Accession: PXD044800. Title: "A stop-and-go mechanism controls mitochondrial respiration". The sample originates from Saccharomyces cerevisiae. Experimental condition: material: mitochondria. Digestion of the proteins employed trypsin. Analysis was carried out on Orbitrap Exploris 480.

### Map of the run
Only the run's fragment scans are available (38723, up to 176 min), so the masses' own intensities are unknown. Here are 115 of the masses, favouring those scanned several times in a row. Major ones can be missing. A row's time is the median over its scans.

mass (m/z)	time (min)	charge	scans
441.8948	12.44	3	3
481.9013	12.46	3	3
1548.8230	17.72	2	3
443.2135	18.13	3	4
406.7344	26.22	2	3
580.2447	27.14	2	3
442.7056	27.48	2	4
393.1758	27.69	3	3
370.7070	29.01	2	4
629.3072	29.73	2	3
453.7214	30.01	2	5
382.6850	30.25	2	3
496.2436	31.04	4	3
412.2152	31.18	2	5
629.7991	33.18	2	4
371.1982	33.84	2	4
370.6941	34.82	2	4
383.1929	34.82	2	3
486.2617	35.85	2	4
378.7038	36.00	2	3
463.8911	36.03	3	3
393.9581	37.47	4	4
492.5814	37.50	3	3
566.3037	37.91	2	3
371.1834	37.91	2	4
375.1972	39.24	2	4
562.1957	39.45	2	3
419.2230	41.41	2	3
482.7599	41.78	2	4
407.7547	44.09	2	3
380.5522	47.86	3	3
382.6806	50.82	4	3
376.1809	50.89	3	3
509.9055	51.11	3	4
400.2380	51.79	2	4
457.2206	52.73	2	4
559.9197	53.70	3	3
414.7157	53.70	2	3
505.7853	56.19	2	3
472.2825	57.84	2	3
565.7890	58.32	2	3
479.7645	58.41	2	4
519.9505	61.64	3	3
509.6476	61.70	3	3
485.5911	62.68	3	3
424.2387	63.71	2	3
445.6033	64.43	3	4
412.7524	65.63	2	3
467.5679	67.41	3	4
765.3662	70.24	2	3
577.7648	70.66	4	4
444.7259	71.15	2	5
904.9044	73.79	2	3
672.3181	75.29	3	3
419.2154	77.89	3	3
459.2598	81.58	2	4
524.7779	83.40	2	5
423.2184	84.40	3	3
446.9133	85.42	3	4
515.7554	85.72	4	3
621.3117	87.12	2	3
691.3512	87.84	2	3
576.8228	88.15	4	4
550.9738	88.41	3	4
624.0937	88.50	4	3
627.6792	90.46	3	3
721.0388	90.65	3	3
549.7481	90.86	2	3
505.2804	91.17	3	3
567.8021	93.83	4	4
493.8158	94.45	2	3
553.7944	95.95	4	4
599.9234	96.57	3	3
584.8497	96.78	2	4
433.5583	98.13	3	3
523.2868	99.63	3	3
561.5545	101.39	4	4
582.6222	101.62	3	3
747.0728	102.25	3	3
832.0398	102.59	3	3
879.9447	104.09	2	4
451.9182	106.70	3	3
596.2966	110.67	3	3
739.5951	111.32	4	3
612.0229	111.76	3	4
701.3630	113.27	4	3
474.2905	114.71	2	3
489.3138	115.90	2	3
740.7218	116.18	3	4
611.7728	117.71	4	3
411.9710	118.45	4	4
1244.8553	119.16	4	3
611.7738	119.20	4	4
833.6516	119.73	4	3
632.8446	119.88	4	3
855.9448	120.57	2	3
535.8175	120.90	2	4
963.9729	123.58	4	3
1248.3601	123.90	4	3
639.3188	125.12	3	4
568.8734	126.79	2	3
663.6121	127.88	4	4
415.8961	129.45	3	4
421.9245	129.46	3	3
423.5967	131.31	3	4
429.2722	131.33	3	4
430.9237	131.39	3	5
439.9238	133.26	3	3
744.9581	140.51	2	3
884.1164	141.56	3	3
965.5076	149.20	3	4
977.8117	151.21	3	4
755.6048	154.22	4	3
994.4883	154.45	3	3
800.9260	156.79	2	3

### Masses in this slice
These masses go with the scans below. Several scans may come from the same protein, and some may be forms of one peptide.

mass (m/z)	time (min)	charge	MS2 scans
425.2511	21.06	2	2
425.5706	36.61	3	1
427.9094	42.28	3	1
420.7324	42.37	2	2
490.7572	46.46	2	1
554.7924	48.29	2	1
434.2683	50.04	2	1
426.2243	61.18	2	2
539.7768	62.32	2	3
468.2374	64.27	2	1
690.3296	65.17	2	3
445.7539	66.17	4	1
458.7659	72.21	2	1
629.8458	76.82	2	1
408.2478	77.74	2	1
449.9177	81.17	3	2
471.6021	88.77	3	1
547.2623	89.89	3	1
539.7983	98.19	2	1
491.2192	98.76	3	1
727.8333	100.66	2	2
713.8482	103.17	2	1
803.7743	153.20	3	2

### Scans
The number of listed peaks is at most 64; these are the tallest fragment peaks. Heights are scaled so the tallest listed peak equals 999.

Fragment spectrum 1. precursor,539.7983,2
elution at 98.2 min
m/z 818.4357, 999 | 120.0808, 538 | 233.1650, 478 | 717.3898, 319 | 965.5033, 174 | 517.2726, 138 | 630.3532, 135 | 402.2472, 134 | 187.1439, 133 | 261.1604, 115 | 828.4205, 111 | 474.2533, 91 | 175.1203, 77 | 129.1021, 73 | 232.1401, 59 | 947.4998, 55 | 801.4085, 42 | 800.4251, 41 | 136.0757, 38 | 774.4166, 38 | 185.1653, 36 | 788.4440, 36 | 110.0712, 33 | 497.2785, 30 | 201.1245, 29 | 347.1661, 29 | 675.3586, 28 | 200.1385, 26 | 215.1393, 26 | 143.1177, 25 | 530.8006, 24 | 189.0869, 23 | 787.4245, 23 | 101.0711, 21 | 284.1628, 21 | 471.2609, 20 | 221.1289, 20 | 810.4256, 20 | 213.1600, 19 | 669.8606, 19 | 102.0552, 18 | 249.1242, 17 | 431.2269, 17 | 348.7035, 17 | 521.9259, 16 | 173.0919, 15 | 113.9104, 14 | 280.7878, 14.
Proposed peptide: LFTSLDNIR
Confidence: 99%
Interpreted peaks:
* 818.4357 = y7
* 120.0808 = imm(F)
* 233.1650 = a2
* 717.3898 = y6
* 965.5033 = y8
* 517.2726 = y4
* 630.3532 = y5
* 402.2472 = y3
* 261.1604 = b2
* 474.2533 = y8-H2O 2+
* 175.1203 = y1
* 947.4998 = y8-H2O
* 801.4085 = y7-NH3
* 800.4251 = y7-H2O
* 201.1245 = int SL
* 530.8006 = prec-H2O 2+
* 189.0869 = int TS
* 221.1289 = int FT-CO
* 249.1242 = int FT
* 431.2269 = b4-H2O

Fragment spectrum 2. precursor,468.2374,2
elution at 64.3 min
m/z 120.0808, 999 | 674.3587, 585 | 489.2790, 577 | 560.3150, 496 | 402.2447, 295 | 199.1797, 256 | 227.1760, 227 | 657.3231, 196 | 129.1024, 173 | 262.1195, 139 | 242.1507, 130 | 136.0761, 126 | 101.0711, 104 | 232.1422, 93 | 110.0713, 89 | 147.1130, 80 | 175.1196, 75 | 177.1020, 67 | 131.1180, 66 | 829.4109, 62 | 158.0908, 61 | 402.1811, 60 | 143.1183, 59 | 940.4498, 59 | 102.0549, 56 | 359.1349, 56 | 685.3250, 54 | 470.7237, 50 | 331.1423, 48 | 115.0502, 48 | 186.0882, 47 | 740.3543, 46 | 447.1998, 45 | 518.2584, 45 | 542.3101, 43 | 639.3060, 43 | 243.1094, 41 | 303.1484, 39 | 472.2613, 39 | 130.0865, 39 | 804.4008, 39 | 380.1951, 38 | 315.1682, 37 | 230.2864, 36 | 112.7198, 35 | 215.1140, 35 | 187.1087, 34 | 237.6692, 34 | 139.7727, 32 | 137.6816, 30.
Proposed peptide: GGFNASGLGR
Confidence: 99%
Interpreted peaks:
* 120.0808 = imm(F)
* 674.3587 = y7
* 489.2790 = y5
* 560.3150 = y6
* 402.2447 = y4
* 262.1195 = b3
* 232.1422 = y2
* 175.1196 = y1
* 158.0908 = y1-NH3
* 359.1349 = b4-NH3
* 115.0502 = b2
* 186.0882 = int NA
* 447.1998 = b5
* 542.3101 = y6-H2O
* 804.4008 = y8-NH3
* 315.1682 = int SGLG
* 215.1140 = y2-NH3

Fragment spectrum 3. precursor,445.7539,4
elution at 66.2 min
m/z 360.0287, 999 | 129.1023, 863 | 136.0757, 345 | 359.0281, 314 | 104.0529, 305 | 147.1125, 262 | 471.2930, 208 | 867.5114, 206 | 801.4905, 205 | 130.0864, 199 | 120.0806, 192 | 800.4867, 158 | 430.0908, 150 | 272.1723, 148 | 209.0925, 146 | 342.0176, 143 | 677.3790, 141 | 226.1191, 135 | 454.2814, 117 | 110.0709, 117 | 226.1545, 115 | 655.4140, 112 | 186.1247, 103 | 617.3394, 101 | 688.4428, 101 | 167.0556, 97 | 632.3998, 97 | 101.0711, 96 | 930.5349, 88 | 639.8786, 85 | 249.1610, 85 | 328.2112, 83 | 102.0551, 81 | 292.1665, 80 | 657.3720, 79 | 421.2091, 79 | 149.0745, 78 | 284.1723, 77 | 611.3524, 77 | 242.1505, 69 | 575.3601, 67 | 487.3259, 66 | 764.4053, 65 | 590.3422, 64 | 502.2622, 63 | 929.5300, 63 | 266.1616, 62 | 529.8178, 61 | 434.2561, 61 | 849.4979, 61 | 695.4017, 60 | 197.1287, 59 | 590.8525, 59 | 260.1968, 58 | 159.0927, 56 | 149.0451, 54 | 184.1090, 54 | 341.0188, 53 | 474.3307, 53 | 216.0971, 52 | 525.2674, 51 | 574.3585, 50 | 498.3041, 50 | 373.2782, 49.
Proposed peptide: MQLQVTTKGHPAVVAAK via the M+1 peak
Confidence: 90%
Interpreted peaks:
* 129.1023 = y1-H2O
* 104.0529 = imm(M)
* 147.1125 = y1
* 130.0864 = y1-NH3
* 110.0709 = imm(H)
* 655.4140 = y7
* 101.0711 = imm(Q)
* 639.8786 = y13 2+
* 328.2112 = y7 2+
* 487.3259 = y5
* 590.3422 = y12 2+
* 849.4979 = y9
* 695.4017 = y14-NH3 2+

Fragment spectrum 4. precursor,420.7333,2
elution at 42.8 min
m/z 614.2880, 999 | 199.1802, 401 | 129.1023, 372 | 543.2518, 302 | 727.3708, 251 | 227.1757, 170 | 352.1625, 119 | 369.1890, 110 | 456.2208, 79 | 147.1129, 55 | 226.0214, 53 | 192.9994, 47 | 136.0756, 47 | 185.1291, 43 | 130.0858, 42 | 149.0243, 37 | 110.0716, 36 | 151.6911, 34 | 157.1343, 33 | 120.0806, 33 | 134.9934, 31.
Proposed peptide: IIAEKTK with a potassium ion in place of a proton (+37.956 Da) (unlocalised)
Confidence: 90%
Interpreted peaks:
* 614.2880 = y5
* 199.1802 = a2
* 129.1023 = y1-H2O
* 543.2518 = y4
* 727.3708 = y6
* 227.1757 = b2
* 147.1129 = y1
* 185.1291 = int IA
* 130.0858 = y1-NH3
* 157.1343 = int IA-CO

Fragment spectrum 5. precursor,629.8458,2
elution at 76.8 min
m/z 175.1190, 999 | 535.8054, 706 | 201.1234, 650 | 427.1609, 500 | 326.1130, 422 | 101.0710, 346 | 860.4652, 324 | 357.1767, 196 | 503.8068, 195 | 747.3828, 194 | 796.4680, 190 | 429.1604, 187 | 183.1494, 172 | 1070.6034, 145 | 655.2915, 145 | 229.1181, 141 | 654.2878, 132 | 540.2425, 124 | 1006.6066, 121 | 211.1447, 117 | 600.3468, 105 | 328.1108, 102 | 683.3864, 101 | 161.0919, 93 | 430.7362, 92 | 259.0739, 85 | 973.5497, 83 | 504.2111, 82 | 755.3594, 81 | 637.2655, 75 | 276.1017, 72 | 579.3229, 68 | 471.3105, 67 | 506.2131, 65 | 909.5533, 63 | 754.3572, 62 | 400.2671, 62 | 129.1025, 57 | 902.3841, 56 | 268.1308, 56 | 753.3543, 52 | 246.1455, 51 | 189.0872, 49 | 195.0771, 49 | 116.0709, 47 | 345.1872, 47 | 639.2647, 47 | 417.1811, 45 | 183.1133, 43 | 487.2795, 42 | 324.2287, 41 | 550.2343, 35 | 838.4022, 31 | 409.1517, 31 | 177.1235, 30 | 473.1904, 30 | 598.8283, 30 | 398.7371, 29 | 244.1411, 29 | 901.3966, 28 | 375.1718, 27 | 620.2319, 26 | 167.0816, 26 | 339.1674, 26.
Proposed peptide: TSPILM[Oxidation]EAPKR
Confidence: 99%
Interpreted peaks:
* 175.1190 = y1
* 535.8054 = y9 2+
* 860.4652 = y7
* 503.8068 = y9-CH4SO 2+
* 747.3828 = y6
* 796.4680 = y7-CH4SO
* 1070.6034 = y9
* 1006.6066 = y9-CH4SO
* 600.3468 = y5
* 683.3864 = y6-CH4SO
* 161.0919 = a2
* 430.7362 = y7 2+
* 973.5497 = y8
* 579.3229 = y10 2+
* 909.5533 = y8-CH4SO
* 400.2671 = y3
* 268.1308 = b3-H2O
* 189.0872 = b2
* 487.2795 = y8 2+
* 324.2287 = int PIL
* 398.7371 = y7-CH4SO 2+

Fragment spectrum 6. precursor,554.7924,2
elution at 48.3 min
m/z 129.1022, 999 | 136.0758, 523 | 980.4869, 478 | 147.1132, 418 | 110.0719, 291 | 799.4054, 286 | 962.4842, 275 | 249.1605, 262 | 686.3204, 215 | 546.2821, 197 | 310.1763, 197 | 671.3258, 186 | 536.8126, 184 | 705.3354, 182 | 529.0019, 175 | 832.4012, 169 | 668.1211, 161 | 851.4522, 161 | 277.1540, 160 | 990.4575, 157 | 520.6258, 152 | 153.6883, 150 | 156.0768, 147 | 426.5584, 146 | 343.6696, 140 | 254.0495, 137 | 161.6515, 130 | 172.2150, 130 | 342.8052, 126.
Proposed peptide: KEGFSHLYK
Confidence: 99%
Interpreted peaks:
* 129.1022 = y1-H2O
* 136.0758 = imm(Y)
* 980.4869 = y8
* 147.1132 = y1
* 110.0719 = imm(H)
* 799.4054 = b7
* 962.4842 = b8
* 249.1605 = int LY-CO
* 686.3204 = b6
* 546.2821 = prec-NH3 2+
* 310.1763 = y2
* 851.4522 = y7
* 277.1540 = int LY
* 343.6696 = b6 2+

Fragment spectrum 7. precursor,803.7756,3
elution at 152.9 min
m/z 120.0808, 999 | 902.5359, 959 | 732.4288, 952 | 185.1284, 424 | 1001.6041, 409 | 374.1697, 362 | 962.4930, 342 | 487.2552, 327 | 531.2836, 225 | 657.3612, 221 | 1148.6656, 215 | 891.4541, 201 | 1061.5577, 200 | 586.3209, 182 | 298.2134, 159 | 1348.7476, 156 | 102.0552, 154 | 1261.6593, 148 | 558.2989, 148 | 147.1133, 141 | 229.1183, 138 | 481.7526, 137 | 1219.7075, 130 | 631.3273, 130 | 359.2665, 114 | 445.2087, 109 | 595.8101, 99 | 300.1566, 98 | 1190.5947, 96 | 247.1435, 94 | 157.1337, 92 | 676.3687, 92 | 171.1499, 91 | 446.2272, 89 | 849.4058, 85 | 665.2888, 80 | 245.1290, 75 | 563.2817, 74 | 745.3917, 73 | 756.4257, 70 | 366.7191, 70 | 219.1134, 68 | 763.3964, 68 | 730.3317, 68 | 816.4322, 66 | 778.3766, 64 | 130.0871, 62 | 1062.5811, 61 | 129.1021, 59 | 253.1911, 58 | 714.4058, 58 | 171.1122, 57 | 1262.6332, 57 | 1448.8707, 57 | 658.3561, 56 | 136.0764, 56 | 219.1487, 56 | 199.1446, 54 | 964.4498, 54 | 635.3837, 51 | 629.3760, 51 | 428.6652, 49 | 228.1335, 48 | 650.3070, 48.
Proposed peptide: IAIYSGASAGAVEAFVVAPFELVK
Confidence: 99%
Interpreted peaks:
* 120.0808 = imm(F)
* 902.5359 = y8
* 732.4288 = y6
* 185.1284 = b2
* 1001.6041 = y9
* 374.1697 = int PFE
* 962.4930 = b11
* 487.2552 = int PFEL
* 1148.6656 = y10
* 891.4541 = b10
* 1061.5577 = b12
* 586.3209 = int PFELV
* 298.2134 = b3
* 1348.7476 = y12
* 102.0552 = imm(E)
* 1261.6593 = b14
* 147.1133 = y1
* 229.1183 = int VE
* 1219.7075 = y11
* 359.2665 = y3
* 445.2087 = int APFE
* 300.1566 = int AVE
* 1190.5947 = b13
* 247.1435 = int FV
* 157.1337 = a2
* 676.3687 = b7
* 171.1499 = int VV-CO
* 245.1290 = int PF
* 745.3917 = b8-H2O
* 366.7191 = y6 2+
* 219.1134 = int AF
* 763.3964 = b8
* 816.4322 = b9-H2O
* 130.0871 = y1-NH3
* 129.1021 = y1-H2O
* 714.4058 = y6-H2O
* 171.1122 = int AV
* 658.3561 = b7-H2O
* 136.0764 = imm(Y)
* 219.1487 = int FV-CO
* 199.1446 = int VV
* 635.3837 = y5
* 228.1335 = int GAV

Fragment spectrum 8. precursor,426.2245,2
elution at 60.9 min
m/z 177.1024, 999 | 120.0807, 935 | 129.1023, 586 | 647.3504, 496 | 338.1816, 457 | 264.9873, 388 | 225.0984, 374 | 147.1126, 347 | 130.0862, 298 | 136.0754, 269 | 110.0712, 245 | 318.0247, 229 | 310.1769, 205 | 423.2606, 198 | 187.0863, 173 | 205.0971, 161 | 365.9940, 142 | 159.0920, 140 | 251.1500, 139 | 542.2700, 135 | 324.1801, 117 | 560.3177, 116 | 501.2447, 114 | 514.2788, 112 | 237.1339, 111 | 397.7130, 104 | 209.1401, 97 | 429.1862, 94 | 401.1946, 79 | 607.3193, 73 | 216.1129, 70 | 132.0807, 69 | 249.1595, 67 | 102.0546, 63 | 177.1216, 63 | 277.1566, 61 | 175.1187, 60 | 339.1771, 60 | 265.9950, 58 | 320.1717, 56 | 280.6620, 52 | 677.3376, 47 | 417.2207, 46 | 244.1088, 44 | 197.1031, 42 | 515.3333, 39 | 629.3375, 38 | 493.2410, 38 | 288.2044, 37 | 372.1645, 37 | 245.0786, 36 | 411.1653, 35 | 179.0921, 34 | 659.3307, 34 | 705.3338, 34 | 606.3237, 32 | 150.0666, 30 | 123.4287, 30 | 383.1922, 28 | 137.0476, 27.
Relative to scan 6, this peptide measures about 257.14 Da lighter. Shared peaks include that scan's y1 and y2. Moved by the same mass: that scan's b6 to 429.1862 (b4 here), b7 to 542.2700 (b5 here), b8 to 705.3338 (b6 here).
Proposed peptide: GFSHLYK
Confidence: 99%
Interpreted peaks:
* 177.1024 = a2
* 120.0807 = imm(F)
* 129.1023 = y1-H2O
* 647.3504 = y5
* 338.1816 = int SHL
* 225.0984 = int SH
* 147.1126 = y1
* 130.0862 = y1-NH3
* 136.0754 = imm(Y)
* 110.0712 = imm(H)
* 310.1769 = y2
* 423.2606 = y3
* 187.0863 = b2-H2O
* 205.0971 = b2
* 251.1500 = int HL
* 542.2700 = b5
* 324.1801 = y5 2+
* 560.3177 = y4
* 501.2447 = int SHLY
* 514.2788 = a5
* 397.7130 = y6 2+
* 429.1862 = b4
* 401.1946 = a4
* 249.1595 = int LY-CO
* 277.1566 = int LY
* 320.1717 = int SHL-H2O
* 280.6620 = y4 2+
* 677.3376 = a6
* 417.2207 = prec-H2O 2+
* 197.1031 = int SH-CO
* 629.3375 = y5-H2O
* 372.1645 = int FSH
* 705.3338 = b6

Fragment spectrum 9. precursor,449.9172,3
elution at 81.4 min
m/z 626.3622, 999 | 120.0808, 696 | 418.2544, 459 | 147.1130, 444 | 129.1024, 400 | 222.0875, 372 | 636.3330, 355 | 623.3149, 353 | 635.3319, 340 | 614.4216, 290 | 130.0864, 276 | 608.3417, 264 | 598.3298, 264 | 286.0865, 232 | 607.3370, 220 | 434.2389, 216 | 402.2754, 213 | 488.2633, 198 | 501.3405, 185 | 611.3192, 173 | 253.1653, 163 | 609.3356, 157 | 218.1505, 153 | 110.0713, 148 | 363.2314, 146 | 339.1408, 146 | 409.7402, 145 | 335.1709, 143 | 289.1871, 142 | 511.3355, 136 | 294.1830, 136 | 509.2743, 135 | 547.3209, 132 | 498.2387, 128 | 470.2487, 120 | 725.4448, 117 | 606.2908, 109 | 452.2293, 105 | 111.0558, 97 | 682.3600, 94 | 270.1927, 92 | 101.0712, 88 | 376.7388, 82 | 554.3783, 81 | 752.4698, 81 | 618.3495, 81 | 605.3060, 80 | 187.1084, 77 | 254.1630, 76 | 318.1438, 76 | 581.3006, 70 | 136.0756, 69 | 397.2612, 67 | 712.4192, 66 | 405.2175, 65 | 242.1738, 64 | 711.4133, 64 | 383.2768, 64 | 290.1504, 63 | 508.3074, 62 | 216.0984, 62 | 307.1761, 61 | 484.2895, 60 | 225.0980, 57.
Proposed peptide: IRLQDVNSQFK
Confidence: 99%
Interpreted peaks:
* 626.3622 = b5
* 120.0808 = imm(F)
* 147.1130 = y1
* 129.1024 = y1-H2O
* 623.3149 = y5
* 130.0864 = y1-NH3
* 253.1653 = b2-NH3
* 609.3356 = b5-NH3
* 511.3355 = b4
* 294.1830 = y2
* 509.2743 = y4
* 606.2908 = y5-NH3
* 270.1927 = b2
* 101.0712 = imm(Q)
* 605.3060 = y5-H2O
* 405.2175 = y3-NH3
* 383.2768 = b3
Looks chimeric with: RPFSFINSHIK (3+, m/z 449.25): b2 254.1630, y4 484.2895, b4 488.2633, y5 598.3298, b5 635.3319, y6 711.4133

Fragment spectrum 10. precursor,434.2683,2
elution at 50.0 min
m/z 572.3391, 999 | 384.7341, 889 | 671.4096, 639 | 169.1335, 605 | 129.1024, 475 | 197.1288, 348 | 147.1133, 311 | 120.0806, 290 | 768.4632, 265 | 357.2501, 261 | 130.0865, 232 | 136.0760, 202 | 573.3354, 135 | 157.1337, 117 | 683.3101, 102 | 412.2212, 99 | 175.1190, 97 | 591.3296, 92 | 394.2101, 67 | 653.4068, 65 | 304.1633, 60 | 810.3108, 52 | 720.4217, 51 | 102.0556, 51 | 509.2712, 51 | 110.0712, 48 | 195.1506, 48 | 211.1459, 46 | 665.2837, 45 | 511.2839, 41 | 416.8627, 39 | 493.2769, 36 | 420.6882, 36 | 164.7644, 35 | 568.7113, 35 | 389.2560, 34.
Proposed peptide: VPVGGTPIK
Confidence: 99%
Interpreted peaks:
* 572.3391 = y6
* 384.7341 = y8 2+
* 671.4096 = y7
* 169.1335 = a2
* 129.1024 = y1-H2O
* 197.1288 = b2
* 147.1133 = y1
* 768.4632 = y8
* 357.2501 = y3
* 130.0865 = y1-NH3
* 412.2212 = int PVGGT
* 509.2712 = int PVGGTP
* 211.1459 = int PI
* 511.2839 = b6
* 493.2769 = b6-H2O

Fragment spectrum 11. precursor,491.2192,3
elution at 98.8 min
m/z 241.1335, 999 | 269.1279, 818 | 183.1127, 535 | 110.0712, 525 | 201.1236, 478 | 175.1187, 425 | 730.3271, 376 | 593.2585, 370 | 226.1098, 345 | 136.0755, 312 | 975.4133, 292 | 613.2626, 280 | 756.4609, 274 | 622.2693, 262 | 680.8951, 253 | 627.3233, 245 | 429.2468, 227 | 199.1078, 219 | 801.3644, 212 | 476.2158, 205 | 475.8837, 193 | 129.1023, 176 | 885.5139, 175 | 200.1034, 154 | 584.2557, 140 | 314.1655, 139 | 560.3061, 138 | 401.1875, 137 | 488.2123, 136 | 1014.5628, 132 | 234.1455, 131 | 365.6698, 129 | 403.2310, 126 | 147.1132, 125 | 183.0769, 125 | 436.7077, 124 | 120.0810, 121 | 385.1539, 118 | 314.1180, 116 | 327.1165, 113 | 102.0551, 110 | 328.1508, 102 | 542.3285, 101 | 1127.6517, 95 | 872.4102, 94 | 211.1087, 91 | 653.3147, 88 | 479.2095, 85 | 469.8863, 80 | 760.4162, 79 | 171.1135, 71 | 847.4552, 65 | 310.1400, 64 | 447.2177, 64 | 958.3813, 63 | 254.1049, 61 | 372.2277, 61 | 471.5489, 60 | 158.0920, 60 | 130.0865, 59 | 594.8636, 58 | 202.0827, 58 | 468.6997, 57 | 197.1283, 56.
Proposed peptide: none found

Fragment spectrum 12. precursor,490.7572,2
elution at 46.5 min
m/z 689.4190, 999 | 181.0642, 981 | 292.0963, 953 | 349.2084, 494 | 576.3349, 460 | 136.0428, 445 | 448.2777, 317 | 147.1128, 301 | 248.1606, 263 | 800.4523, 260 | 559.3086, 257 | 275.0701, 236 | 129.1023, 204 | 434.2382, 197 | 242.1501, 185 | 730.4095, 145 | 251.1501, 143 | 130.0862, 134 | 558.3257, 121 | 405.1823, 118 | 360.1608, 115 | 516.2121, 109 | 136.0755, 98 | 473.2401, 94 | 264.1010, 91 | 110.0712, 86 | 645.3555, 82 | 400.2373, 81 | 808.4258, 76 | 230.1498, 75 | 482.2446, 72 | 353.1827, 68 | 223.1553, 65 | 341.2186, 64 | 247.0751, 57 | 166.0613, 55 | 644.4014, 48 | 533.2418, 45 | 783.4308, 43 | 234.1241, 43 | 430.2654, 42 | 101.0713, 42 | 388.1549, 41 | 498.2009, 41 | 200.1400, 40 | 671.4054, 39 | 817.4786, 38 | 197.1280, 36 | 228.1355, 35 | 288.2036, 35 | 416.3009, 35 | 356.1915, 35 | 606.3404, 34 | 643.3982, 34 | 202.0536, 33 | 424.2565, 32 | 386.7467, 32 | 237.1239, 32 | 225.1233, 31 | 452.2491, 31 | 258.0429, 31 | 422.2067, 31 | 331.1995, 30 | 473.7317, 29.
Proposed peptide: M[Dioxidation]QLQVTTK
Confidence: 90%
Interpreted peaks:
* 689.4190 = y6
* 292.0963 = b2
* 349.2084 = y3
* 576.3349 = y5
* 136.0428 = a1
* 448.2777 = y4
* 147.1128 = y1
* 248.1606 = y2
* 800.4523 = y7-NH3
* 559.3086 = y5-NH3
* 275.0701 = b2-NH3
* 129.1023 = y1-H2O
* 242.1501 = int QL
* 130.0862 = y1-NH3
* 558.3257 = y5-H2O
* 405.1823 = b3
* 516.2121 = b4-NH3
* 264.1010 = a2
* 400.2373 = y7-H2O 2+
* 230.1498 = y2-H2O
* 482.2446 = prec-NH3 2+
* 341.2186 = int LQV
* 533.2418 = b4
* 430.2654 = y4-H2O
* 101.0713 = imm(Q)
* 388.1549 = b3-NH3
* 200.1400 = int QV-CO
* 671.4054 = y6-H2O
* 817.4786 = y7
* 228.1355 = int QV
* 331.1995 = y3-H2O

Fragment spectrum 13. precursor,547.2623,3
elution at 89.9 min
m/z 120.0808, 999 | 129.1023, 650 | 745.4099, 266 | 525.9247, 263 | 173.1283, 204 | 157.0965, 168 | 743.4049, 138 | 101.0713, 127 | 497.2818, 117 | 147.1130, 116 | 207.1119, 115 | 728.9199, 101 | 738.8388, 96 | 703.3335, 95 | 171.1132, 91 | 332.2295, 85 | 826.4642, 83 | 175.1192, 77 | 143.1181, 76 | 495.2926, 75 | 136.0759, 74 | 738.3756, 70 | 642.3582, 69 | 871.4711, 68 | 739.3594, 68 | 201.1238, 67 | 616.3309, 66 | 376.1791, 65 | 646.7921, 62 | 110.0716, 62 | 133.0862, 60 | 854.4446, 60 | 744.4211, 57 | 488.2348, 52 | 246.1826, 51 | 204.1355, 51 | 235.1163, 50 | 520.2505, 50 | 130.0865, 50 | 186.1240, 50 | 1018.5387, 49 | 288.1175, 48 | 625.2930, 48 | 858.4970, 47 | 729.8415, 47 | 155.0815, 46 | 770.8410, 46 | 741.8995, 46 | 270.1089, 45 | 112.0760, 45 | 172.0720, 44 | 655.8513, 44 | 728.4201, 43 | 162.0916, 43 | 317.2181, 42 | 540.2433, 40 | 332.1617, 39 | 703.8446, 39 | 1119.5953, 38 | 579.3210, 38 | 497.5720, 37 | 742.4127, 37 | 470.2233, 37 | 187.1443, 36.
Proposed peptide: FSGNDTFQTFYK[Carbamidomethyl]K
Confidence: 75%
Interpreted peaks:
* 120.0808 = imm(F)
* 129.1023 = y1-H2O
* 743.4049 = y5
* 101.0713 = imm(Q)
* 147.1130 = y1
* 207.1119 = a2
* 738.8388 = b12-NH3 2+
* 703.3335 = y11 2+
* 332.2295 = y2
* 495.2926 = y3
* 136.0759 = imm(Y)
* 642.3582 = y4
* 871.4711 = y6
* 854.4446 = y6-NH3
* 130.0865 = y1-NH3
* 1018.5387 = y7
* 540.2433 = int QTFY
* 1119.5953 = y8

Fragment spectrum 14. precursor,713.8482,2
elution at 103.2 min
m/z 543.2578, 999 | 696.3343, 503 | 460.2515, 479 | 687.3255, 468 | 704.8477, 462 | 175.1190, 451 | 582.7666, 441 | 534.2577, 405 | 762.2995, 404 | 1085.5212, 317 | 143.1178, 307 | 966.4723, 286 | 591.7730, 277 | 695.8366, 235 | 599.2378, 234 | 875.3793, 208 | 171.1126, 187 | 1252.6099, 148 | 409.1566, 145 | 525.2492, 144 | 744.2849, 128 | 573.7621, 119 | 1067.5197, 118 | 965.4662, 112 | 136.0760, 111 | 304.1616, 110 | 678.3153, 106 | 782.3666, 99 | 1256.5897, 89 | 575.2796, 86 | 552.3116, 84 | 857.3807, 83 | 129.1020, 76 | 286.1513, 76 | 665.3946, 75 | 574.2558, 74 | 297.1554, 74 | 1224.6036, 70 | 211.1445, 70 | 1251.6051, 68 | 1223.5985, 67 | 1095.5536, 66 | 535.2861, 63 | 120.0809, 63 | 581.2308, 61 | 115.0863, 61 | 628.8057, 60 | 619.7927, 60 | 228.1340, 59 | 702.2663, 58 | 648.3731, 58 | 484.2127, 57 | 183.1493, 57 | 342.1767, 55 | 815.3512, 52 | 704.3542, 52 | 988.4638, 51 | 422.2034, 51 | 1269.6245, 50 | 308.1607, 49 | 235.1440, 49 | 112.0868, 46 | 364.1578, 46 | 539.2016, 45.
Proposed peptide: no confident match

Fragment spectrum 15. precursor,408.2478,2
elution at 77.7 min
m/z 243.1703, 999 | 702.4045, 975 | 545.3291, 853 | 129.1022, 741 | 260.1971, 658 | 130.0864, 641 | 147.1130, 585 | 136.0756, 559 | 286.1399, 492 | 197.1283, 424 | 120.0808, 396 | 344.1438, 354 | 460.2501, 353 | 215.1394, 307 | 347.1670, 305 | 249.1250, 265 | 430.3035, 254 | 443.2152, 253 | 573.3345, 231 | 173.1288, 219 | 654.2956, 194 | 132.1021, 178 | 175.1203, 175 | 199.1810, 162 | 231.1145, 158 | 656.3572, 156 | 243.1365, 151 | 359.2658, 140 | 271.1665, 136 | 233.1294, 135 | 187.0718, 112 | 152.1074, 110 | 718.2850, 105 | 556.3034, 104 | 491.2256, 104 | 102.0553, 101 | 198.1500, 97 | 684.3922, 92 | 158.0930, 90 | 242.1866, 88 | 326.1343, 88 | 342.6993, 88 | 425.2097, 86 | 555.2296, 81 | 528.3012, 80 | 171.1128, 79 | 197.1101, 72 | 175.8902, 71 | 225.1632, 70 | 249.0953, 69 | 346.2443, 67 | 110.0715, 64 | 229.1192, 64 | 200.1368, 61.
Proposed peptide: [Formyl]-VTDVILK
Confidence: 90%
Interpreted peaks:
* 243.1703 = y2-NH3
* 129.1022 = y1-H2O
* 260.1971 = y2
* 130.0864 = y1-NH3
* 147.1130 = y1
* 344.1438 = b3
* 443.2152 = b4
* 556.3034 = b5
* 242.1866 = y2-H2O
* 326.1343 = b3-H2O
* 528.3012 = a5
* 229.1192 = b2

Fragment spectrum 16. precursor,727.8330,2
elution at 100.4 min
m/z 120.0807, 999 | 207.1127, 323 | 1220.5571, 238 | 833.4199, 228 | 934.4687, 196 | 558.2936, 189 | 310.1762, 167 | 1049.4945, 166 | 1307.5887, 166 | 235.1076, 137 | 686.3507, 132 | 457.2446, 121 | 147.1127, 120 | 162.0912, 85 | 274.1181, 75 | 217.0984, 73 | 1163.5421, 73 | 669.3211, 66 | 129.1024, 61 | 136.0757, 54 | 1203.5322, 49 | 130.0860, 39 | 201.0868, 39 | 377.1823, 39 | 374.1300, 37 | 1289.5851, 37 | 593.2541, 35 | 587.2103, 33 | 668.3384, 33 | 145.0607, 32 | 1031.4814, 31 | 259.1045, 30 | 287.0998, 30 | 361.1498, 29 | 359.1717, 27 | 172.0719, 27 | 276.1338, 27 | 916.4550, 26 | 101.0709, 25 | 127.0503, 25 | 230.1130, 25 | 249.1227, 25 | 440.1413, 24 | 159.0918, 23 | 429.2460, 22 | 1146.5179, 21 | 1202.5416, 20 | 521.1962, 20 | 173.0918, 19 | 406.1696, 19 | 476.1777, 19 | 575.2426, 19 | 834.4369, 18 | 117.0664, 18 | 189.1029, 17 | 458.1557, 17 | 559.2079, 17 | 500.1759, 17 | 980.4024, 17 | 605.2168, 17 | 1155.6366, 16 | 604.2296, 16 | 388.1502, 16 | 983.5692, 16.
Proposed peptide: FSGNDTFQTFYK
Confidence: 99%
Interpreted peaks:
* 120.0807 = imm(F)
* 207.1127 = a2
* 1220.5571 = y10
* 833.4199 = y6
* 934.4687 = y7
* 558.2936 = y4
* 310.1762 = y2
* 1049.4945 = y8
* 1307.5887 = y11
* 235.1076 = b2
* 686.3507 = y5
* 457.2446 = y3
* 147.1127 = y1
* 274.1181 = b3-H2O
* 217.0984 = b2-H2O
* 1163.5421 = y9
* 669.3211 = y5-NH3
* 129.1024 = y1-H2O
* 136.0757 = imm(Y)
* 1203.5322 = y10-NH3
* 130.0860 = y1-NH3
* 377.1823 = int TFQ
* 374.1300 = int SGND
* 1289.5851 = y11-H2O
* 668.3384 = y5-H2O
* 145.0607 = int SG
* 1031.4814 = y8-H2O
* 259.1045 = int SGN
* 287.0998 = int GND
* 359.1717 = int TFQ-H2O
* 172.0719 = int GN
* 276.1338 = int FQ
* 916.4550 = y7-H2O
* 101.0709 = imm(Q)
* 127.0503 = int SG-H2O
* 230.1130 = int QT
* 249.1227 = int TF
* 1146.5179 = y9-NH3
* 1202.5416 = y10-H2O
* 521.1962 = b5
* 406.1696 = b4
* 117.0664 = int SG-CO
* 980.4024 = b9-H2O
* 605.2168 = b6-NH3

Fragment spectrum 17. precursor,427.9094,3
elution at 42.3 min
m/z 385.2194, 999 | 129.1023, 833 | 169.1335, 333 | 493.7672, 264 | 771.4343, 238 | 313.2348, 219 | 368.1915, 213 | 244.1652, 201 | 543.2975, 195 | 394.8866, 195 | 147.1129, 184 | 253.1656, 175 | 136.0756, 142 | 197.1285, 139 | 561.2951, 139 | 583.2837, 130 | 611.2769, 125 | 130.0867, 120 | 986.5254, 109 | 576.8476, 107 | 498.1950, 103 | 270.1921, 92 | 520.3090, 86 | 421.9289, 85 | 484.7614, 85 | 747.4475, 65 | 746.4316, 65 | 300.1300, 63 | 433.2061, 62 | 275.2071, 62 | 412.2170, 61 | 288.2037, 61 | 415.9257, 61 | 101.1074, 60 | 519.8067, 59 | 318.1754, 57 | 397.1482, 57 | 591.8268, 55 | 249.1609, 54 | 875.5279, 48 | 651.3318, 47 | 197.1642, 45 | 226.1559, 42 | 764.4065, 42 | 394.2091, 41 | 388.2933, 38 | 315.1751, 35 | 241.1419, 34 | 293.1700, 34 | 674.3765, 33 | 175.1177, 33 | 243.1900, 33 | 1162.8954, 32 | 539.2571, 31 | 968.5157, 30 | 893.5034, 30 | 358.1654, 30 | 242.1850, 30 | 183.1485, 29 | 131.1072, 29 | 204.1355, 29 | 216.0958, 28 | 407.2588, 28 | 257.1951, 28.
Relative to scan 10, this peptide measures about 414.18 Da heavier. Recurring here: scan 10's b2 and y1. Moved by the same mass, divided by the ion's charge: that scan's y3 to 771.4343 (y7 here), y6 to 986.5254 (y10 here), y8 2+ to 591.8268 (y12 2+ here).
Proposed peptide: VPVGGTPIKDNGK
Confidence: 99%
Interpreted peaks:
* 129.1023 = y1-H2O
* 169.1335 = a2
* 493.7672 = y10 2+
* 771.4343 = y7
* 543.2975 = y11 2+
* 394.8866 = y12 3+
* 147.1129 = y1
* 197.1285 = b2
* 561.2951 = y5
* 130.0867 = y1-NH3
* 986.5254 = y10
* 484.7614 = y10-H2O 2+
* 433.2061 = y4
* 412.2170 = int PVGGT
* 101.1074 = imm(K)
* 318.1754 = y3
* 591.8268 = y12 2+
* 674.3765 = y6
* 968.5157 = y10-H2O
* 204.1355 = y2
* 216.0958 = int GGT

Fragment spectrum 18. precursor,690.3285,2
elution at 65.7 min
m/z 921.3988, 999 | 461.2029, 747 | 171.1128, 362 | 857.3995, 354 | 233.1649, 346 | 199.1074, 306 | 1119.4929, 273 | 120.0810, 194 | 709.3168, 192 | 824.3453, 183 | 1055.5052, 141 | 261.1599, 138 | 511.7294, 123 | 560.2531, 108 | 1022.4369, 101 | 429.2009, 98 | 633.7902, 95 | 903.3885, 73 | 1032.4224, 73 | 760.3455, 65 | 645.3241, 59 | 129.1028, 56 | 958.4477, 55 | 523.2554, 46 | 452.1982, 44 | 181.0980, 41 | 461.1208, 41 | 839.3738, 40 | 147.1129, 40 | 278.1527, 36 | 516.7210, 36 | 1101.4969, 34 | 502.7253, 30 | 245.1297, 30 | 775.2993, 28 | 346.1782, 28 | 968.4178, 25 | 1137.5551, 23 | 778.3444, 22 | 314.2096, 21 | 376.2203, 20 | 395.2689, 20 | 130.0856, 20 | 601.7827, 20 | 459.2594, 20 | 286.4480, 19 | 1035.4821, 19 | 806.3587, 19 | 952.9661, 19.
Proposed peptide: IFPTPN[Deamidated]GEM[Oxidation]TQK
Confidence: 99%
Interpreted peaks:
* 921.3988 = y8
* 461.2029 = y8 2+
* 171.1128 = int PT-CO
* 857.3995 = b8
* 233.1649 = a2
* 199.1074 = int PT
* 1119.4929 = y10
* 120.0810 = imm(F)
* 709.3168 = y6
* 824.3453 = y7
* 1055.5052 = y10-CH4SO
* 261.1599 = b2
* 511.7294 = y9 2+
* 560.2531 = y10 2+
* 1022.4369 = y9
* 429.2009 = y8-CH4SO 2+
* 633.7902 = y11 2+
* 903.3885 = y8-H2O
* 760.3455 = y7-CH4SO
* 645.3241 = y6-CH4SO
* 129.1028 = y1-H2O
* 958.4477 = y9-CH4SO
* 523.2554 = y4
* 452.1982 = y8-H2O 2+
* 181.0980 = int PT-H2O
* 147.1129 = y1
* 1101.4969 = y10-H2O
* 502.7253 = y9-H2O 2+
* 245.1297 = int FP
* 346.1782 = int FPT
* 376.2203 = y3
* 130.0856 = y1-NH3
* 459.2594 = b4

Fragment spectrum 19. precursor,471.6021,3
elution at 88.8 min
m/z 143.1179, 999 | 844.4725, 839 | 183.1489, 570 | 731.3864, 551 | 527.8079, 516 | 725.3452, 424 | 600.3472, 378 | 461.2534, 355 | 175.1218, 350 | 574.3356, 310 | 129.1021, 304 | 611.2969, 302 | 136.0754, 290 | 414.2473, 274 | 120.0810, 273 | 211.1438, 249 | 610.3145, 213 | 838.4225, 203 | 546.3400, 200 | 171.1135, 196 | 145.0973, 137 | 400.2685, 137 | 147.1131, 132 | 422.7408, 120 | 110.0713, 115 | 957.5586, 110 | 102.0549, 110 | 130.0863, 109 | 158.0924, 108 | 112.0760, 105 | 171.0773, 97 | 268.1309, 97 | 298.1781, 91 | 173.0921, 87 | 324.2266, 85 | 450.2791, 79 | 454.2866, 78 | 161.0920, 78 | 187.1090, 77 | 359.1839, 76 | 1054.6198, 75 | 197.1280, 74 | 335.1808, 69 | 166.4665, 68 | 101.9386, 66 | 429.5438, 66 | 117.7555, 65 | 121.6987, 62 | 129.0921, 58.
Compared with scan 5, this peptide measures about 154.11 Da heavier. The peaks in common include that scan's y1, y3 and y5.
Proposed peptide: GITSPILMEAPKR
Confidence: 99%
Interpreted peaks:
* 143.1179 = a2
* 844.4725 = y7
* 183.1489 = int PI-CO
* 731.3864 = y6
* 527.8079 = y9 2+
* 600.3472 = y5
* 175.1218 = y1
* 211.1438 = int PI
* 171.1135 = b2
* 400.2685 = y3
* 422.7408 = y7 2+
* 957.5586 = y8
* 102.0549 = imm(E)
* 158.0924 = y1-NH3
* 298.1781 = int SPI
* 324.2266 = int PIL
* 1054.6198 = y9

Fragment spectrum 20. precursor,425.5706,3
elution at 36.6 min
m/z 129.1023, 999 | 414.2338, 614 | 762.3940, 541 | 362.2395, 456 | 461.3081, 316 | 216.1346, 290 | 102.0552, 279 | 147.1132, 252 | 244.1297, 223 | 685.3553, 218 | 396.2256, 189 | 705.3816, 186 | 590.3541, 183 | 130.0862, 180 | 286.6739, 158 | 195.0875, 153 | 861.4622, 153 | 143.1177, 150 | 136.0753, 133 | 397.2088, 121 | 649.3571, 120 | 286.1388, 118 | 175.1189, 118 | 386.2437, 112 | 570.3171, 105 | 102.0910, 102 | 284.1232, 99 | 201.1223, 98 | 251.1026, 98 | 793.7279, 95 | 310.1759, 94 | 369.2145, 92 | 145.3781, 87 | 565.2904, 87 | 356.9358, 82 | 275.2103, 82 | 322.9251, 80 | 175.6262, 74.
Proposed peptide: KDGIVGDEVSKK
Confidence: 99%
Interpreted peaks:
* 129.1023 = y1-H2O
* 414.2338 = b4
* 762.3940 = y7
* 362.2395 = y3
* 461.3081 = y4
* 216.1346 = a2
* 102.0552 = imm(E)
* 147.1132 = y1
* 244.1297 = b2
* 685.3553 = b7
* 396.2256 = b4-H2O
* 705.3816 = y6
* 590.3541 = y5
* 130.0862 = y1-NH3
* 286.6739 = y5-H2O 2+
* 861.4622 = y8
* 397.2088 = b4-NH3
* 286.1388 = int DGI
* 570.3171 = b6
* 284.1232 = b3-NH3
* 565.2904 = y11-NH3 2+
* 275.2103 = y2

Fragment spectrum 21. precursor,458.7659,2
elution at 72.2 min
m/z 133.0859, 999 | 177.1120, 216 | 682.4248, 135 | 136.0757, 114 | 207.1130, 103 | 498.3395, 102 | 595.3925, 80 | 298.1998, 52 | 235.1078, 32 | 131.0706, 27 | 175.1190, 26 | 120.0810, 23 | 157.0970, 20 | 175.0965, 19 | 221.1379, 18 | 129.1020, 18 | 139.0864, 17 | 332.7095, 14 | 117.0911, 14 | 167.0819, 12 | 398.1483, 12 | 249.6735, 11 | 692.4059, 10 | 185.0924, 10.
Proposed peptide: AYSPPIIR
Confidence: 99%
Interpreted peaks:
* 682.4248 = y6
* 136.0757 = imm(Y)
* 207.1130 = a2
* 498.3395 = y4
* 595.3925 = y5
* 298.1998 = y5 2+
* 235.1078 = b2
* 175.1190 = y1
* 332.7095 = y6-H2O 2+
* 249.6735 = y4 2+

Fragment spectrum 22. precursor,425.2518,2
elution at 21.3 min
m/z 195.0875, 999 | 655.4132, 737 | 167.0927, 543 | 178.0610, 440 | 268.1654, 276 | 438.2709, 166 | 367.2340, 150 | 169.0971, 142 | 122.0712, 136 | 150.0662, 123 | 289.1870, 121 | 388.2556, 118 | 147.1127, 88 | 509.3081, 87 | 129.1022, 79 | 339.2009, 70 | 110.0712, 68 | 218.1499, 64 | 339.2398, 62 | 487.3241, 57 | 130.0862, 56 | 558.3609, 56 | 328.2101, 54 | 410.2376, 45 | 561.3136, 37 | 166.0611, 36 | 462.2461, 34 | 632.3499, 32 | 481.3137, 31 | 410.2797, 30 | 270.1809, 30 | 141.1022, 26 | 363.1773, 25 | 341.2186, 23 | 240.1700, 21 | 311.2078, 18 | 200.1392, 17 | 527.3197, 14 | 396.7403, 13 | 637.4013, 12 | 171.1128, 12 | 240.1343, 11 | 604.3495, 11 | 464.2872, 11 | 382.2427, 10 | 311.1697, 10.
Proposed peptide: GHPAVVAAK
Confidence: 99%
Interpreted peaks:
* 195.0875 = b2
* 655.4132 = y7
* 167.0927 = a2
* 268.1654 = int PAV
* 438.2709 = int PAVVA
* 367.2340 = int PAVV
* 169.0971 = int PA
* 289.1870 = y3
* 388.2556 = y4
* 147.1127 = y1
* 509.3081 = int PAVVAA
* 129.1022 = y1-H2O
* 110.0712 = imm(H)
* 218.1499 = y2
* 487.3241 = y5
* 130.0862 = y1-NH3
* 558.3609 = y6
* 328.2101 = y7 2+
* 561.3136 = b6
* 462.2461 = b5
* 632.3499 = b7
* 270.1809 = int AVV
* 141.1022 = int PA-CO
* 363.1773 = b4
* 341.2186 = int AVVA
* 200.1392 = y2-H2O
* 396.7403 = y8 2+
* 171.1128 = int AV

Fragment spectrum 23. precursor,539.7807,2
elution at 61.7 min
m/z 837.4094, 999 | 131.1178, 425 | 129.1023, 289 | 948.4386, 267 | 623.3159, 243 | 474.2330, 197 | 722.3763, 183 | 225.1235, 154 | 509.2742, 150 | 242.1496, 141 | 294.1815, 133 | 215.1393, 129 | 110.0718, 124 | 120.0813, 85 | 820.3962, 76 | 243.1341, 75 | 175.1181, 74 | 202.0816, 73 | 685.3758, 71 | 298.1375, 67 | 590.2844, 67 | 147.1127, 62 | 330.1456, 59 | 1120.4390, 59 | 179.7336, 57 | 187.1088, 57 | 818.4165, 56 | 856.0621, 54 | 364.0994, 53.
Relative to scan 9, this peptide measures about 269.18 Da lighter. The peaks in common include that scan's y1, y2, y4 and y5. Shifted by that mass: that scan's b4 to 242.1496 (b2 here).
Proposed peptide: LQDVNSQFK
Confidence: 99%
Interpreted peaks:
* 837.4094 = y7
* 129.1023 = y1-H2O
* 948.4386 = y8-NH3
* 623.3159 = y5
* 474.2330 = y8-H2O 2+
* 722.3763 = y6
* 225.1235 = b2-NH3
* 509.2742 = y4
* 242.1496 = b2
* 294.1815 = y2
* 120.0813 = imm(F)
* 202.0816 = int NS
* 147.1127 = y1

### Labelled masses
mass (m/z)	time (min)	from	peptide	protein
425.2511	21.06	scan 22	GHPAVVAAK	ODC1
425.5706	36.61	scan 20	KDGIVGDEVSKK	PEX14
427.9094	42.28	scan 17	VPVGGTPIKDNGK	SCO1
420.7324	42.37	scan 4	IIAEKTK and a potassium ion in place of a proton (+37.956 Da), position not fixed by the fragments	LGB of Bos taurus, a contaminant
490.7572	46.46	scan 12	M[Dioxidation]QLQVTTK	ODC1
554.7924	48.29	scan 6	KEGFSHLYK	ODC1
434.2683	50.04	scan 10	VPVGGTPIK	SCO1
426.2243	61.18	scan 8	GFSHLYK	ODC1
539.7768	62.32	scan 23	LQDVNSQFK	ODC1
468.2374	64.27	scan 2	GGFNASGLGR	ALD4
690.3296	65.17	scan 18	IFPTPN[Deamidated]GEM[Oxidation]TQK	ODC1
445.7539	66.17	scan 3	MQLQVTTKGHPAVVAAK via the M+1 peak	ODC1
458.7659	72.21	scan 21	AYSPPIIR	TAZ1
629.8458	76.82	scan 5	TSPILM[Oxidation]EAPKR	ODC1
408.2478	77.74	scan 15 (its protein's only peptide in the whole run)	[Formyl]-VTDVILK	OXP1 (rests on one peptide)
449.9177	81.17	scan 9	IRLQDVNSQFK	ODC1
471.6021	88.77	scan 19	GITSPILMEAPKR	ODC1
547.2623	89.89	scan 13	FSGNDTFQTFYK[Carbamidomethyl]K (uncertain)	ODC1, if the peptide is right
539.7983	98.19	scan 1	LFTSLDNIR	TAZ1
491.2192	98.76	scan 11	unlabelled	-
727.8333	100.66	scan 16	FSGNDTFQTFYK	ODC1
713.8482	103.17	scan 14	unlabelled	-
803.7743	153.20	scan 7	IAIYSGASAGAVEAFVVAPFELVK	ODC1

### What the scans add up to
- Scans 1 and 21: 2 peptides of Tafazzin (TAZ1, Q06510). These scans cover residues 94-102 and 171-178 of its 381 residues.
- Scans 3, 5, 6, 7, 8, 9, 12, 16, 18, 19, 22 and 23: 12 peptides of Mitochondrial 2-oxodicarboxylate carrier 1 (ODC1, Q03028). These scans cover residues 39-55, 74-95, 99-110 and 112-158 of its 310 residues. Scan 13 may belong here too.
- Scans 10 and 17: 2 peptides of Protein SCO1, mitochondrial (SCO1, P23833). These scans cover residues 51-63 of its 295 residues.